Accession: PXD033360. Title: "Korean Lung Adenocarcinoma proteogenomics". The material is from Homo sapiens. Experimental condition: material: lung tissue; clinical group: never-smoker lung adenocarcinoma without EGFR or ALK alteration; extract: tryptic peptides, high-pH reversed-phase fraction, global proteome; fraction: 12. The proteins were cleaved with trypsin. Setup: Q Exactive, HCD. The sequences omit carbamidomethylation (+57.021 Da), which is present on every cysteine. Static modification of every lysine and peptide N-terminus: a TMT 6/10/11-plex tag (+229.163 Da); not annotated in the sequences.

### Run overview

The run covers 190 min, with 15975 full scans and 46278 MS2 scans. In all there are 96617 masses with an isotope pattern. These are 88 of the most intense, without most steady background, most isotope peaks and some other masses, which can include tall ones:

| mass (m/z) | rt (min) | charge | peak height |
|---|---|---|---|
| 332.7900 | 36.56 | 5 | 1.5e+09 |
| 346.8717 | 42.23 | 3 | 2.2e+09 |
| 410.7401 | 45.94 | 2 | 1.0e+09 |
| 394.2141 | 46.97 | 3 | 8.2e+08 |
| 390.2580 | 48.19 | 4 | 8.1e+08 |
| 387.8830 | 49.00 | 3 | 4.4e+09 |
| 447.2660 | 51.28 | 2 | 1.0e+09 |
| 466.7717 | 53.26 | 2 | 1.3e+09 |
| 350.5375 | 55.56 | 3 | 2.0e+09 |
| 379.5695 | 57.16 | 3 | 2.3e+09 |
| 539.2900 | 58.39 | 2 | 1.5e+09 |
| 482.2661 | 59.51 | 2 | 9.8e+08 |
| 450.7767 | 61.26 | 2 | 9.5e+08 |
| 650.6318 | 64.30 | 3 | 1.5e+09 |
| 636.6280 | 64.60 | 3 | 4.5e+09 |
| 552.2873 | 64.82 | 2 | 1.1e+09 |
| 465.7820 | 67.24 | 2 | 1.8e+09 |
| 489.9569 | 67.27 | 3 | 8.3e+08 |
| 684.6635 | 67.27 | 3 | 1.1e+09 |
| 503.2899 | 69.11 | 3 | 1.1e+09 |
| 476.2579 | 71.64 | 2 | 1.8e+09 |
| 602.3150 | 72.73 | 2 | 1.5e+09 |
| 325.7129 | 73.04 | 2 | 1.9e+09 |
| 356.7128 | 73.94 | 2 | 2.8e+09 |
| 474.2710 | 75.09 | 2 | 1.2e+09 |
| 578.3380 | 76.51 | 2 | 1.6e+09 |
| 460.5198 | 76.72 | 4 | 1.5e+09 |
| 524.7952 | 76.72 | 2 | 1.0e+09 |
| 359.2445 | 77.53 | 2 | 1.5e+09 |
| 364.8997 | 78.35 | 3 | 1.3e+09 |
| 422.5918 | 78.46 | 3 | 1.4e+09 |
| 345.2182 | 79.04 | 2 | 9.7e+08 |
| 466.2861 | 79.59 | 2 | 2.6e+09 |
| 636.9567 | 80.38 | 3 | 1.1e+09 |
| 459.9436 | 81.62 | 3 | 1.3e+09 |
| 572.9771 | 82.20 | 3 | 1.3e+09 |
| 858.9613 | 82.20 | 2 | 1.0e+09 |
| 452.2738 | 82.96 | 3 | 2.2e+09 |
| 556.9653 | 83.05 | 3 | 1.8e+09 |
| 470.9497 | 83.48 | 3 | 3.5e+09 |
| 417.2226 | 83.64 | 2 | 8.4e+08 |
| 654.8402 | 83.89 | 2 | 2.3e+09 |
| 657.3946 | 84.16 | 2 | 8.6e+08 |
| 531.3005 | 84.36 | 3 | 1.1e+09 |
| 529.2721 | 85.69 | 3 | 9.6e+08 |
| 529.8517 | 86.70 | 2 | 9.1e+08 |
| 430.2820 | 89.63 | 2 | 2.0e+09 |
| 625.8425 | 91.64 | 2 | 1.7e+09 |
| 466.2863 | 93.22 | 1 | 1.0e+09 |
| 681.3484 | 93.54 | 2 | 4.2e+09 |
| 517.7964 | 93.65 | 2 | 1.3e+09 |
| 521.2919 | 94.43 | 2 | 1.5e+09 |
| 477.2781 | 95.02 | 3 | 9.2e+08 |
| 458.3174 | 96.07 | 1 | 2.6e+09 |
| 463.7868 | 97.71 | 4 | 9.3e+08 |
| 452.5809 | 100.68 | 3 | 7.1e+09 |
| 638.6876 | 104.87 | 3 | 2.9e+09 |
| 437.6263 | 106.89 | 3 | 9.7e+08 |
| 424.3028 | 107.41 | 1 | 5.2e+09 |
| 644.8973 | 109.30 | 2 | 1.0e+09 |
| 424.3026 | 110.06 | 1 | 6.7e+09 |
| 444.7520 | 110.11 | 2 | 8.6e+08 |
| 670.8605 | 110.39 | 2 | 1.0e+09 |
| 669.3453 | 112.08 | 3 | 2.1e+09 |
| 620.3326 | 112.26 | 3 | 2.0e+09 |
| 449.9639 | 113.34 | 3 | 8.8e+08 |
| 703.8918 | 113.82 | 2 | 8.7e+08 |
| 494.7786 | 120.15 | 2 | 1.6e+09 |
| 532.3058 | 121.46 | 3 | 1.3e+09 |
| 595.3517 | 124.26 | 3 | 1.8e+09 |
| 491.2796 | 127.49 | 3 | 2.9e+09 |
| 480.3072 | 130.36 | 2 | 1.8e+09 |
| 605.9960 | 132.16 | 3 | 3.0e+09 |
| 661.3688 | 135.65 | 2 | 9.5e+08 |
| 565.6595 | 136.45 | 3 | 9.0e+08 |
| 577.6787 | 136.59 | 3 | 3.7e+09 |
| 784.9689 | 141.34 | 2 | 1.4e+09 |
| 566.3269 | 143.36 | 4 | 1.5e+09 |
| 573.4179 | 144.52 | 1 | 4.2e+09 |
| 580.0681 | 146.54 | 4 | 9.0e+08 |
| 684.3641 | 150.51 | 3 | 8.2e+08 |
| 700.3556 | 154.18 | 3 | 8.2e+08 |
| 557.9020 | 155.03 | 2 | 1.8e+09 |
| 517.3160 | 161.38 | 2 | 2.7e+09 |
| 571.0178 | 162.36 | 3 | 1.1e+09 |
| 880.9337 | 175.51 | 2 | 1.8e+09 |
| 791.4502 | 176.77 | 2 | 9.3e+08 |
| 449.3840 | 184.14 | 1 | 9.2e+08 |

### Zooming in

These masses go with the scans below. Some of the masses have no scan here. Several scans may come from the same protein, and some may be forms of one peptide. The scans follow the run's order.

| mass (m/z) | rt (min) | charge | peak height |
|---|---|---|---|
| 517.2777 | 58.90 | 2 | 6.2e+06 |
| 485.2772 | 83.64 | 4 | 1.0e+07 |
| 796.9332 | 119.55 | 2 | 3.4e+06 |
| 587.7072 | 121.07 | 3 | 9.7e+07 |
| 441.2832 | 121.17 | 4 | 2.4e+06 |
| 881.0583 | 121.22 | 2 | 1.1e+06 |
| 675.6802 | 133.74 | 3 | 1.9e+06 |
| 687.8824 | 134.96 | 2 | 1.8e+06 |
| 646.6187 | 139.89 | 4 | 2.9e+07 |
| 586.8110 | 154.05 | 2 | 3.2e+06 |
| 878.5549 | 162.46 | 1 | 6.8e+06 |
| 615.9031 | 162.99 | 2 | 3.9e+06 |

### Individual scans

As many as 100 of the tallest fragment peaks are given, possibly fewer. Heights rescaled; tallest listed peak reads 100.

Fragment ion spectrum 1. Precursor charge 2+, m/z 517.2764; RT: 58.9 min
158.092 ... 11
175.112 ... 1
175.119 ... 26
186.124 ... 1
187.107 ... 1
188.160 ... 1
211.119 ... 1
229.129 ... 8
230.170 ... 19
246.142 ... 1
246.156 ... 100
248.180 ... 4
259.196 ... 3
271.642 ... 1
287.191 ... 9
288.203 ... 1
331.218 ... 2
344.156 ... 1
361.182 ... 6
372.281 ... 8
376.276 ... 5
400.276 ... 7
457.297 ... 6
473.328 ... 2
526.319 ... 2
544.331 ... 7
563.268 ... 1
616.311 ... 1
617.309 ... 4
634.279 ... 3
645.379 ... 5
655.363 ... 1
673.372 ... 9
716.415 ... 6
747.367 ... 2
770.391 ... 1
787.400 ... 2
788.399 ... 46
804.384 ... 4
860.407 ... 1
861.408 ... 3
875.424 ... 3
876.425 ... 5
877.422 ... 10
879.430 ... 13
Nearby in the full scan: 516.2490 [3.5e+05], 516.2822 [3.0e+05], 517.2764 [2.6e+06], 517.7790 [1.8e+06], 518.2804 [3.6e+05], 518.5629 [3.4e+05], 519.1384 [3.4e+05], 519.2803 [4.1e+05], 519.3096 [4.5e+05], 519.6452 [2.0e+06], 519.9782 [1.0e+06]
Ions assigned: 246.156 = y2 | 788.399 = b6 | 175.119 = y1 | 230.170 = whole tag | 158.092 = y1-NH3 | 287.191 = b1 | 673.372 = b5 | 229.129 = y2-NH3 | 372.281 = a2 | 400.276 = b2 | 544.331 = b4 | 457.297 = b3 | 361.182 = y3 | 645.379 = a5 | 634.279 = y6 | 259.196 = a1 | 526.319 = b4-H2O | 747.367 = y7 | 344.156 = y3-NH3 | 770.391 = b6-H2O | 655.363 = b5-H2O
Call: GIGSEDAR, probability 99%

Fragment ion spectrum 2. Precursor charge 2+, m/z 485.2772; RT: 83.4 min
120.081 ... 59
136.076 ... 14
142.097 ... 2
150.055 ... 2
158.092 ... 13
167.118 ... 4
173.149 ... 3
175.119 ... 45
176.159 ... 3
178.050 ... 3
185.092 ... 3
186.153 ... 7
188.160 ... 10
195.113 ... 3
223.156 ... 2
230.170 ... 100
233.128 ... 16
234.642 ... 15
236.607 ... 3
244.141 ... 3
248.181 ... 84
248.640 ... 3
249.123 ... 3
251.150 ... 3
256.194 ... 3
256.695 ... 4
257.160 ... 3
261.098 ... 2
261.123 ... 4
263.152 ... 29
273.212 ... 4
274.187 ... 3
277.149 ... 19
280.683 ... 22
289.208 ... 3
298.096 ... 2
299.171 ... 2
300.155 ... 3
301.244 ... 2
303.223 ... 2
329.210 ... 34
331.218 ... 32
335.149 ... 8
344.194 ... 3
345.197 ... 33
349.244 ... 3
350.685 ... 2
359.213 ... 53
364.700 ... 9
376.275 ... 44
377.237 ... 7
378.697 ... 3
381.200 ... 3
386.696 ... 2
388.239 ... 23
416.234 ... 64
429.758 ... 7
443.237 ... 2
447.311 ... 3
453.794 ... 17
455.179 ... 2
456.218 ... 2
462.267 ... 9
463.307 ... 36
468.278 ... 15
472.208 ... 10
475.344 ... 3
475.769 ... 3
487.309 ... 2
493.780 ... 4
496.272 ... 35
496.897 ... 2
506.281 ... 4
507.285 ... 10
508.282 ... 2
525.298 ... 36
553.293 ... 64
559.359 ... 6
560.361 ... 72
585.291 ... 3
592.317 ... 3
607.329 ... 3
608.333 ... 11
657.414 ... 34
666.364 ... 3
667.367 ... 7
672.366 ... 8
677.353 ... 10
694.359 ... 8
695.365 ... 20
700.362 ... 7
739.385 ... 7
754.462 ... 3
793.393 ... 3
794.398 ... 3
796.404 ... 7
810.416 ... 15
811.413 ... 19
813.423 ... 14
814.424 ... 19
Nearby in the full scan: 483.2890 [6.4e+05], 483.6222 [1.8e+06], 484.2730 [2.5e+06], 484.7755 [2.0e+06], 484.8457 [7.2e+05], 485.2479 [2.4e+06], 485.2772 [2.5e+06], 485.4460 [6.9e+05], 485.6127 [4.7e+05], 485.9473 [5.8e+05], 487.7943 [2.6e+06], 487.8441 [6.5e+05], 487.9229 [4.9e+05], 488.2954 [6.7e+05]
Ions assigned: none
Call: no confident match

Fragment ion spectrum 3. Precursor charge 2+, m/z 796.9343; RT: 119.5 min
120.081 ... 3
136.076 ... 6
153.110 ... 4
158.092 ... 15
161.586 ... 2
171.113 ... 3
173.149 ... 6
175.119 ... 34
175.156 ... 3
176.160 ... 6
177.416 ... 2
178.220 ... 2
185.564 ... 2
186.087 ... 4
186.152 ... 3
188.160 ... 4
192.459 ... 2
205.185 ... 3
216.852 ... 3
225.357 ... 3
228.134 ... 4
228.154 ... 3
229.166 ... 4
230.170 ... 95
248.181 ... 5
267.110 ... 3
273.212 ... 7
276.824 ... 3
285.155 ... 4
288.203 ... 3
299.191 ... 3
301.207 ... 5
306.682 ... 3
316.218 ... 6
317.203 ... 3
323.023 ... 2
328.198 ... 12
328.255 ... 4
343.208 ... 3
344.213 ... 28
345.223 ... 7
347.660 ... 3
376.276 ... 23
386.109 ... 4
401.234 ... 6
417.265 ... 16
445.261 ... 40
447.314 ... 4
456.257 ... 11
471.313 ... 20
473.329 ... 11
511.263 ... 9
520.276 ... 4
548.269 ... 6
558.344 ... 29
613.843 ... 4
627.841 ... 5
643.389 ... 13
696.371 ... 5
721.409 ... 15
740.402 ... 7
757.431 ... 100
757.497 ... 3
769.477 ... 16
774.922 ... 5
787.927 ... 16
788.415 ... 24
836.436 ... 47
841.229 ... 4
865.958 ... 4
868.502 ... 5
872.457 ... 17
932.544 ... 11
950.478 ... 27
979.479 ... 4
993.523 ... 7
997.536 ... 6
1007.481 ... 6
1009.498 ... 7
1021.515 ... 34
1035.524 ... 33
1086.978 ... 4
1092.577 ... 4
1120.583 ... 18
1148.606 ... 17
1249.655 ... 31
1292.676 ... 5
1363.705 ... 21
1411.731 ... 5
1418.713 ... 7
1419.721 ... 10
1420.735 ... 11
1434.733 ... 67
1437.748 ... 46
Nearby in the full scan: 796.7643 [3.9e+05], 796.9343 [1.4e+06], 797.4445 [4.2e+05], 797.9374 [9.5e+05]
Ions assigned: 757.431 = y7 | 230.170 = whole tag | 836.436 = b5 | 445.261 = b2 | 175.119 = y1 | 1021.515 = b7 | 1035.524 = y9 | 1249.655 = y11 | 558.344 = b3 | 344.213 = b1 | 950.478 = b6 | 788.415 = prec-NH3^2 | 1120.583 = b8 | 872.457 = y8 | 1148.606 = y10 | 787.927 = prec-H2O^2 | 417.265 = a2 | 721.409 = b4 | 158.092 = y1-NH3 | 643.389 = y6 | 328.198 = y3-NH3 | 456.257 = y4-NH3 | 345.223 = y3 | 993.523 = a7 | 740.402 = y7-NH3 | 316.218 = a1 | 136.076 = imm Y | 228.134 = internal-VQ | 285.155 = internal-NAV | 186.087 = internal-NA | 288.203 = y2 | 171.113 = internal-AV
Call: NTIYDNAVQGLR, probability 99%

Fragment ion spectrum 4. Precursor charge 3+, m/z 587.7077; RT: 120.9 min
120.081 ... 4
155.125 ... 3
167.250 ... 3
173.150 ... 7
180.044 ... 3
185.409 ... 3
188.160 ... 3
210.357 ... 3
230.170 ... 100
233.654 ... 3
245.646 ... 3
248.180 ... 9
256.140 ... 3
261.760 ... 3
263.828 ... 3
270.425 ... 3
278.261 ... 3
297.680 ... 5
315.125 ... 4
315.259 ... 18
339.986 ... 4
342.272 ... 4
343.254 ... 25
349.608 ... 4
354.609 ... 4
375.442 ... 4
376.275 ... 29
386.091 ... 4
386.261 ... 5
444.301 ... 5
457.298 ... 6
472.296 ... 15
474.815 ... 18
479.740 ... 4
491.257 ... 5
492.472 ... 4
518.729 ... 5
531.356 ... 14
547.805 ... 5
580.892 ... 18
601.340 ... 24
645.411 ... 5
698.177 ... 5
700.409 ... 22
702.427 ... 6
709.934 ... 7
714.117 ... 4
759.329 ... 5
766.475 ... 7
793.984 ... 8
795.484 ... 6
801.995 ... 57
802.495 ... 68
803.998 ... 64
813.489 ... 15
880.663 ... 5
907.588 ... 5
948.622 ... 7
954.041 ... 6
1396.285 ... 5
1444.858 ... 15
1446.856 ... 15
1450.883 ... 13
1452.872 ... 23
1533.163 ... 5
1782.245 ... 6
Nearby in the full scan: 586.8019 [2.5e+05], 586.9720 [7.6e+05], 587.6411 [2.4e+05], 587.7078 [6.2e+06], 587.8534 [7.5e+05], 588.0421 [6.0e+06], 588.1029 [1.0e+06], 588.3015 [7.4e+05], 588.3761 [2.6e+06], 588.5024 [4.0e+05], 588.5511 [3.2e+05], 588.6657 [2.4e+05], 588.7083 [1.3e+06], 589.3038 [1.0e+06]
Ions assigned: 230.170 = whole tag | 376.275 = y1 | 343.254 = b1 | 601.340 = b3 | 700.409 = b4 | 315.259 = a1 | 474.815 = y4^2 | 580.892 = y6^2 | 813.489 = b5 | 472.296 = b2 | 531.356 = y5^2 | 709.934 = y8^2 | 948.622 = y4 | 795.484 = b5-H2O | 645.411 = y7^2 | 444.301 = a2
Call: LEEVLTNKK, probability 99%

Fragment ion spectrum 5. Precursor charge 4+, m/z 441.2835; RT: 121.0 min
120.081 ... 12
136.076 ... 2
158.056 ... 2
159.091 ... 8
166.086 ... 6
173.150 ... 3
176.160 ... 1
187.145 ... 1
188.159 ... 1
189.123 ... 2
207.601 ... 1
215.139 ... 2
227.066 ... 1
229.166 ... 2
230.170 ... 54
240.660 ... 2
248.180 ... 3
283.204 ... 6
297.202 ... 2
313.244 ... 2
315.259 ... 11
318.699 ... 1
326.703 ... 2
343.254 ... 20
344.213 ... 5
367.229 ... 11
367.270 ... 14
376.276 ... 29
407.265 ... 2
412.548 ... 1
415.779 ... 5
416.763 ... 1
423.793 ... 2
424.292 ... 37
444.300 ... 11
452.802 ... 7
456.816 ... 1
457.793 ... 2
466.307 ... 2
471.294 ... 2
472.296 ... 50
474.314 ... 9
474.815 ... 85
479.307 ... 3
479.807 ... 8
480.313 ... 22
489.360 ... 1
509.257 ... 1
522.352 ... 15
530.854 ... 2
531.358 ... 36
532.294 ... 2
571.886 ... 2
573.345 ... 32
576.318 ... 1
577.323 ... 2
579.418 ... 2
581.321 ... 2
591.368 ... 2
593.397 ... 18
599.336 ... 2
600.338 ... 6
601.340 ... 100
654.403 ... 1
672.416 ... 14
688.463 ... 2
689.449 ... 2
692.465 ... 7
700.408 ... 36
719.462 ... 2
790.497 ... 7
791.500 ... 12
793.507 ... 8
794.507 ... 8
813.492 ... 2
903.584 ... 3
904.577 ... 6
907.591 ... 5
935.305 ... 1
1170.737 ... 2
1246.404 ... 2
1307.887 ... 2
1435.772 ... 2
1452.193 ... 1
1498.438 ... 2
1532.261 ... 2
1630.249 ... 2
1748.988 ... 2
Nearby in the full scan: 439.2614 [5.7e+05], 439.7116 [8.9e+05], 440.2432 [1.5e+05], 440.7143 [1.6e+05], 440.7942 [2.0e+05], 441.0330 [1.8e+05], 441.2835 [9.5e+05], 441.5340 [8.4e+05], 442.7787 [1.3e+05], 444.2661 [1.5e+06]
Ions assigned: 601.340 = b3 | 474.815 = y4^2 | 230.170 = whole tag | 472.296 = b2 | 424.292 = y3^2 | 700.408 = b4 | 531.358 = y5^2 | 573.345 = a3 | 376.276 = y1 | 343.254 = b1 | 522.352 = y5-H2O^2 | 672.416 = a4 | 367.270 = y2^2 | 444.300 = a2 | 315.259 = a1 | 415.779 = y3-NH3^2 | 813.492 = b5 | 466.307 = y4-NH3^2 | 571.886 = y6-H2O^2 | 215.139 = internal-LT | 187.145 = internal-LT-CO
Call: LEEVLTNKK picked at isotope +1, probability 99%

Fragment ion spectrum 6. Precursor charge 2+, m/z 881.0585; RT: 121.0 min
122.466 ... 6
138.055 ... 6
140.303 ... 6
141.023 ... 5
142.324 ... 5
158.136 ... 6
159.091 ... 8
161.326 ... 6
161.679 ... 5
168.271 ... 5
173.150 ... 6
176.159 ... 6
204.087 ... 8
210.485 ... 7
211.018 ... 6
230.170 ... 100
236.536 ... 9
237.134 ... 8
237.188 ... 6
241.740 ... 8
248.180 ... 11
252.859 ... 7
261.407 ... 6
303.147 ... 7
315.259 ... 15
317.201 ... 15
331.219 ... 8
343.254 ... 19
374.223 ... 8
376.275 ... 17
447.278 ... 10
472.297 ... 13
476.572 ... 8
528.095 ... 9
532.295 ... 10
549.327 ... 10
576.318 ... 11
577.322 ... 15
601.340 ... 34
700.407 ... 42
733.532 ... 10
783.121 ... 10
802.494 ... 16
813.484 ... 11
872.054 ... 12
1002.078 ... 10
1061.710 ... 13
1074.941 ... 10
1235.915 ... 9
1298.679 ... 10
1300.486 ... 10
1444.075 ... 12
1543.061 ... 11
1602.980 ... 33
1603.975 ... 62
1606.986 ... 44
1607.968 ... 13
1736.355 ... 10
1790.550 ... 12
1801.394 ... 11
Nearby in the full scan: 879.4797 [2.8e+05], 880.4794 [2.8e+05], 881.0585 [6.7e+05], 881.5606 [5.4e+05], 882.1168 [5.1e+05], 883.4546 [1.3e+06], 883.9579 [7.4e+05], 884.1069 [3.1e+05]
Same neutral mass as scan 4, at another charge and at about the same time. Shared peaks include that scan's b1, b2, b3, b4, b5 and y1.
Ions assigned: 230.170 = whole tag | 700.407 = b4 | 601.340 = b3 | 343.254 = b1 | 376.275 = y1 | 315.259 = a1 | 1061.710 = y5 | 472.297 = b2 | 872.054 = prec-H2O^2 | 813.484 = b5 | 733.532 = y2
Call: LEEVLTNKK, probability 99%

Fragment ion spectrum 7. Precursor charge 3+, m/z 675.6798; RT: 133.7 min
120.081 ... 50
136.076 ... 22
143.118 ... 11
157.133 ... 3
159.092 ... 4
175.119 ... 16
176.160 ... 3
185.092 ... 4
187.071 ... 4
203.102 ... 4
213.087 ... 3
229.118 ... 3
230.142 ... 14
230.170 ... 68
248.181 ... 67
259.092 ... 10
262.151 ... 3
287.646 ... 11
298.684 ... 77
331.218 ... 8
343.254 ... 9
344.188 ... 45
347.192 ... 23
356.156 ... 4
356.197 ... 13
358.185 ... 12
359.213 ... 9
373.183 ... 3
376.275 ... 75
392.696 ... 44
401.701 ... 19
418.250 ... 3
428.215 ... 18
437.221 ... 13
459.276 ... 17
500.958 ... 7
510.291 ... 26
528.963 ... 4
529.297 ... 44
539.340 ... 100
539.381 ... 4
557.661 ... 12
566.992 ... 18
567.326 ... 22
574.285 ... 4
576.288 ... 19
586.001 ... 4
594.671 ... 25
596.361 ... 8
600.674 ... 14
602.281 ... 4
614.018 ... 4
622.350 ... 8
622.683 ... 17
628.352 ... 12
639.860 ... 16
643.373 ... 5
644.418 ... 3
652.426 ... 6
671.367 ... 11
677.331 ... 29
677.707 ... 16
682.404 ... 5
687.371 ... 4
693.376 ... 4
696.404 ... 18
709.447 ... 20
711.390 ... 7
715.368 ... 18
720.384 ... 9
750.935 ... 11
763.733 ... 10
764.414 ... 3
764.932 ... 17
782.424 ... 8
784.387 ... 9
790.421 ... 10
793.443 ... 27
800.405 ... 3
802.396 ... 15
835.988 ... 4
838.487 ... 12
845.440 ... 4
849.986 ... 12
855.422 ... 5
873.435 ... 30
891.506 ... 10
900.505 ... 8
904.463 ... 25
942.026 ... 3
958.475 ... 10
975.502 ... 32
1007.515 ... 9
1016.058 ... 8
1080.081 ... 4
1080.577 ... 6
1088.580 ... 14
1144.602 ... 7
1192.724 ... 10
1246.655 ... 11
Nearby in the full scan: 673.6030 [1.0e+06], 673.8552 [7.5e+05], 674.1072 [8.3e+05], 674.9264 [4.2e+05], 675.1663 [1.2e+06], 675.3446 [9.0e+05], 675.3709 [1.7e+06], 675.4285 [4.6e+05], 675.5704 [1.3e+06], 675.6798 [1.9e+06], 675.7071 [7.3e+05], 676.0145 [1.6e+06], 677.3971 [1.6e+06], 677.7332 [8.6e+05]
Ions assigned: 230.170 = whole tag | 975.502 = y8 | 873.435 = b6-CH4SO | 677.331 = y5 | 904.463 = y7 | 576.288 = y4 | 715.368 = b4-CH4SO | 175.119 = y1 | 802.396 = b5-CH4SO | 1088.580 = y9 | 1246.655 = y11 | 671.367 = y12-H2O^2 | 958.475 = y8-NH3 | 790.421 = y6 | 359.213 = b1 | 331.218 = a1 | 159.092 = imm W | 602.281 = b3-CH4SO | 262.151 = y2 | 373.183 = y3-NH3
Call: EM(ox)CLSALANLTWQSR, probability 90%

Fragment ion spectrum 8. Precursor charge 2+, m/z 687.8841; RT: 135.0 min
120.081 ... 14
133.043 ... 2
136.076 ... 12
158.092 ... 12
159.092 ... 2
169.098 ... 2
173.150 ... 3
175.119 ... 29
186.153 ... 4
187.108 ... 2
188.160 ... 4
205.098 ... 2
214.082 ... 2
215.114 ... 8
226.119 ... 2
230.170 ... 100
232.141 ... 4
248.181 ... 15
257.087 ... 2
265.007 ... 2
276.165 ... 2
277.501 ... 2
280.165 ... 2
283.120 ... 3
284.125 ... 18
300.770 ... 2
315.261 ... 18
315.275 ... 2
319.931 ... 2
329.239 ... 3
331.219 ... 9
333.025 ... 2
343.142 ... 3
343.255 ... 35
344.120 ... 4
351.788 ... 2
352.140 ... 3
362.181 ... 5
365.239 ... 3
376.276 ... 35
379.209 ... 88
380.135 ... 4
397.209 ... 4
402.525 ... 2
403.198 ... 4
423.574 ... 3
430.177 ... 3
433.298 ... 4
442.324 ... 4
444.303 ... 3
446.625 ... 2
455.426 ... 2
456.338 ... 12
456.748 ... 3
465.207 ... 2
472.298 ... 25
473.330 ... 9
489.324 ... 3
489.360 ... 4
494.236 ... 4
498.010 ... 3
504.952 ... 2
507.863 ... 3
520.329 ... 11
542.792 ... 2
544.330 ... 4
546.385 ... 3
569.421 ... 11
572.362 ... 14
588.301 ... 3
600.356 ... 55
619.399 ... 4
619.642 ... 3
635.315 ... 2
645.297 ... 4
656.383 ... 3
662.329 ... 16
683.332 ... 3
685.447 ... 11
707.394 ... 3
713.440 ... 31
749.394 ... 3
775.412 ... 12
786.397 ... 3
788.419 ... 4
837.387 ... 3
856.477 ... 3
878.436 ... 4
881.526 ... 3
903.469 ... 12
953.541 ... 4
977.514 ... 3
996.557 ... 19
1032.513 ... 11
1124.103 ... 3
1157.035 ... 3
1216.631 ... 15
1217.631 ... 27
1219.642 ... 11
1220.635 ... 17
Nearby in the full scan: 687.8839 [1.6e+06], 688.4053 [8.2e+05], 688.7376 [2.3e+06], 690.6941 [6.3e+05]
Ions assigned: 230.170 = whole tag | 379.209 = y3 | 600.356 = b3 | 343.255 = b1 | 713.440 = b4 | 175.119 = y1 | 472.298 = b2 | 996.557 = b7 | 315.261 = a1 | 284.125 = internal-PAD | 662.329 = y6 | 572.362 = a3 | 120.081 = imm F | 775.412 = y7 | 903.469 = y8 | 158.092 = y1-NH3 | 1032.513 = y9 | 685.447 = a4 | 215.114 = y2-NH3 | 362.181 = y3-NH3 | 494.236 = y4 | 645.297 = y6-NH3 | 397.209 = internal-LPAD | 232.141 = y2 | 881.526 = b6 | 444.303 = a2 | 205.098 = internal-FG | 169.098 = internal-PA
Call: LQ(deam)QLPADFGR, probability 99%

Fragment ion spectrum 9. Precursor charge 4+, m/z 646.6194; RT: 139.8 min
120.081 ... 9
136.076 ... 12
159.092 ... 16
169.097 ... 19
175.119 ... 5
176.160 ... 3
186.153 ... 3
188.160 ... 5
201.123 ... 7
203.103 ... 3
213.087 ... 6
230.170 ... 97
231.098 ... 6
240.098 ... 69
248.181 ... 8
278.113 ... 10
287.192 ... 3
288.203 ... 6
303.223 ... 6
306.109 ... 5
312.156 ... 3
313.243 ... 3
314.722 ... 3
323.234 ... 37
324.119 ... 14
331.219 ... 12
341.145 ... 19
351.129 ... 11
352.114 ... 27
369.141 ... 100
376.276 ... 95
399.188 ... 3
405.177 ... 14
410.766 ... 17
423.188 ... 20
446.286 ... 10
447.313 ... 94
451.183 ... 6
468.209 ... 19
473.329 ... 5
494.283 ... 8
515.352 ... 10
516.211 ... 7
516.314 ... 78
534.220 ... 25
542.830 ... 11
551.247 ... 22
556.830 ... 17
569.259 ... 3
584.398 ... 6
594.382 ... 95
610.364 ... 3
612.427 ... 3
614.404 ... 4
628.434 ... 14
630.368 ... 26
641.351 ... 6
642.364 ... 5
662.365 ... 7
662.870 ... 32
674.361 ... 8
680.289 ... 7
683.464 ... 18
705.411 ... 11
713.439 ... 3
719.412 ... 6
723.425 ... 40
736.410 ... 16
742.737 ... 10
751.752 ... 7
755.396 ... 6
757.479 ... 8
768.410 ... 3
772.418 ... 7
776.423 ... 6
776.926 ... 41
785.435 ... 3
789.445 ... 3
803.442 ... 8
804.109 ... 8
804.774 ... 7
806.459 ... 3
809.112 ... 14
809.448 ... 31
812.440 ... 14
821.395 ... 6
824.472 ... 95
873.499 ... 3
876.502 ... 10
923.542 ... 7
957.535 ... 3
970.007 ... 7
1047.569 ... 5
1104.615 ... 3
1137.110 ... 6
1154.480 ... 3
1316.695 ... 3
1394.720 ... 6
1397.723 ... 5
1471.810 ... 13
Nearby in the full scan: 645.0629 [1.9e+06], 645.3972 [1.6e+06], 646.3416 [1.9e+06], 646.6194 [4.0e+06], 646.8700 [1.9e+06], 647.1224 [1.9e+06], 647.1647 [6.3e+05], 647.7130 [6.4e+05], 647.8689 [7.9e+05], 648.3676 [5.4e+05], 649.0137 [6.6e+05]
Ions assigned: 230.170 = whole tag | 376.276 = y1 | 516.314 = y6^2 | 776.926 = b9^2 | 323.234 = y3^2 | 662.870 = b7^2 | 630.368 = y8^2 | 556.830 = b5^2 | 159.092 = imm W | 736.410 = y10^2 | 628.434 = y3-NH3 | 812.440 = b10^2 | 1471.810 = y10 | 136.076 = imm Y | 331.219 = b1 | 515.352 = y2-NH3 | 120.081 = imm F | 803.442 = b10-H2O^2 | 494.283 = b2 | 757.479 = y4-NH3 | 751.752 = y14^3 | 970.007 = b12^2 | 303.223 = a1 | 755.396 = b4 | 719.412 = b8^2 | 641.351 = b3 | 642.364 = prec-NH3^4 | 610.364 = y11^3 | 314.722 = y3-NH3^2 | 768.410 = b9-NH3^2
Call: TYFNKPDIDAWELRK, probability 99%

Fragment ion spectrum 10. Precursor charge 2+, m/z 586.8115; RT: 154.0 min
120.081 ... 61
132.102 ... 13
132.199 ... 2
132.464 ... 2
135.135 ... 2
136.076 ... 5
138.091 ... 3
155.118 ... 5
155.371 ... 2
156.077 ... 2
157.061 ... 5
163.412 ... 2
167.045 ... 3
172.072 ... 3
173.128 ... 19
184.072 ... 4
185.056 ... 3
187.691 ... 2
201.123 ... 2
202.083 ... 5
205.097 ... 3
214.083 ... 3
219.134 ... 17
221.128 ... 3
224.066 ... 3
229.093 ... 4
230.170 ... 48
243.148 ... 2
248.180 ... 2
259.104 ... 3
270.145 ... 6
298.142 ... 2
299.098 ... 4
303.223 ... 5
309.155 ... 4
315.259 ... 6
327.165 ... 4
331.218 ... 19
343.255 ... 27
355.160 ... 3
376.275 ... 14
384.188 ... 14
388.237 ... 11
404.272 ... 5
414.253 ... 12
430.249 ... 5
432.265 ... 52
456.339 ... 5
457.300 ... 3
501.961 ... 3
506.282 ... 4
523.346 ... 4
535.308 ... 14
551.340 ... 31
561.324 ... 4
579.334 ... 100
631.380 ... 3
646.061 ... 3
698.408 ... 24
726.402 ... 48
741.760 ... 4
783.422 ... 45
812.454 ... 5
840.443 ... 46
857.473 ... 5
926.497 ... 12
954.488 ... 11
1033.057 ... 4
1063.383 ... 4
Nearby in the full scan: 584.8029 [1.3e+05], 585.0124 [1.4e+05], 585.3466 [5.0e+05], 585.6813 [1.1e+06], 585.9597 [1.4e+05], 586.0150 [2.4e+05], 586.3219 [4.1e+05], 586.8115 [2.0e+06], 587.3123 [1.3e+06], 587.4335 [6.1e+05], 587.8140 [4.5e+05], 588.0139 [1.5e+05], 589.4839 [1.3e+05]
Ions assigned: 579.334 = b3 | 120.081 = imm F | 432.265 = b2 | 230.170 = whole tag | 726.402 = b4 | 840.443 = b6 | 783.422 = b5 | 551.340 = a3 | 698.408 = a4 | 331.218 = b1 | 219.134 = y2 | 132.102 = y1 | 926.497 = a7 | 414.253 = b2-H2O | 954.488 = b7 | 812.454 = a6 | 303.223 = a1 | 202.083 = internal-NS | 404.272 = a2 | 184.072 = internal-NS-H2O | 561.324 = b3-H2O | 229.093 = internal-GGN | 172.072 = internal-GN | 205.097 = internal-FG | 259.104 = internal-GNS | 201.123 = y2-H2O
Call: TTFFGGNSI, probability 99%

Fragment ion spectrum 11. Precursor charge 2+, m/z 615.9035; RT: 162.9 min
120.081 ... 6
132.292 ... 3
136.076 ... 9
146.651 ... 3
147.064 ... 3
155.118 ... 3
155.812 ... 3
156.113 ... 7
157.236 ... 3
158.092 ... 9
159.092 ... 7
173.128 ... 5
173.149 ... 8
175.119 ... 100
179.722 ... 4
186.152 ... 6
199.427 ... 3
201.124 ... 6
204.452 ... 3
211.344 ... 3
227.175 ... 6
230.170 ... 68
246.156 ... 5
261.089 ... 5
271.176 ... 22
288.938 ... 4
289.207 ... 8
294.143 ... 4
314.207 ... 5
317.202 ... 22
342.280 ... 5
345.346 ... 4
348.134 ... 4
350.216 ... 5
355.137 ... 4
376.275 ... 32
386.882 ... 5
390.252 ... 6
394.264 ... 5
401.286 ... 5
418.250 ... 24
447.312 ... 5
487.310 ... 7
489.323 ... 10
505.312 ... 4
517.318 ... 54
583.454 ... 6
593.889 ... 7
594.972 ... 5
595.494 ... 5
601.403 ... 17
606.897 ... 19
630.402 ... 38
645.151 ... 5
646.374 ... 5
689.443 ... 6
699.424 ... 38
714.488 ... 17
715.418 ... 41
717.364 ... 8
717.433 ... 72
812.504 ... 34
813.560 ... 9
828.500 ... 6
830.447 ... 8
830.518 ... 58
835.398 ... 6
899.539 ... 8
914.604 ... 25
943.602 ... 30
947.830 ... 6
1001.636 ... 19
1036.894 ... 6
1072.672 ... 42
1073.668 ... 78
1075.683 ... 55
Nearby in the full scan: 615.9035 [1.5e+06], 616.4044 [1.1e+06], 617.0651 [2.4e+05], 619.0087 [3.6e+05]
Ions assigned: 175.119 = y1 | 717.433 = b5 | 230.170 = whole tag | 830.518 = b6 | 517.318 = b3 | 630.402 = b4 | 699.424 = b5-H2O | 812.504 = b6-H2O | 943.602 = b7 | 914.604 = y8 | 418.250 = b2 | 271.176 = y2-NH3 | 317.202 = b1 | 606.897 = prec-H2O^2 | 601.403 = y5 | 714.488 = y6 | 489.323 = a3 | 813.560 = y7 | 158.092 = y1-NH3 | 289.207 = a1 | 201.124 = internal-TV | 689.443 = a5 | 390.252 = a2 | 227.175 = internal-LL | 401.286 = y3 | 173.128 = internal-TV-CO | 314.207 = internal-TVL
Call: STVLSLLLR, probability 99%

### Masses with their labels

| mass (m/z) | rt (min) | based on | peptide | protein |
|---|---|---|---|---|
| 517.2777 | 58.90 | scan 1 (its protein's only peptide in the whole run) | GIGSEDAR | CFDP1 (rests on one peptide) |
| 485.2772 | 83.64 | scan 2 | unknown | - |
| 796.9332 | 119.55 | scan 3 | NTIYDNAVQGLR | LRRC59 |
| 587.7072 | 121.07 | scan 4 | LEEVLTNKK | GSTO1 |
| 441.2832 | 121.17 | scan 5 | LEEVLTNKK picked at isotope +1 | GSTO1 |
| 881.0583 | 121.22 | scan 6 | LEEVLTNKK | GSTO1 |
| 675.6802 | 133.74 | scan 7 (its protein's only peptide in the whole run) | EM(ox)CLSALANLTWQSR | ASH2L (rests on one peptide) |
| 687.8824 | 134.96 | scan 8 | LQ(deam)QLPADFGR | LRRC59 |
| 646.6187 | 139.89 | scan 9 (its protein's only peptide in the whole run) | TYFNKPDIDAWELRK | COX5A (rests on one peptide) |
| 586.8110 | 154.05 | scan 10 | TTFFGGNSI | GSTO1 |
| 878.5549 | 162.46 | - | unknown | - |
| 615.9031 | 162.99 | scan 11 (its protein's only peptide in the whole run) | STVLSLLLR | ABCB10 (rests on one peptide) |

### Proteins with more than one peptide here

- Scans 3 and 8: 2 peptides of Leucine-rich repeat-containing protein 59 (LRRC59, Q96AG4). These scans cover residues 74-83 and 281-292 of its 307 residues.
- Scans 4, 5, 6 and 10: 2 peptides of Glutathione S-transferase omega-1 (GSTO1, P78417). These scans cover residues 153-170 of its 241 residues.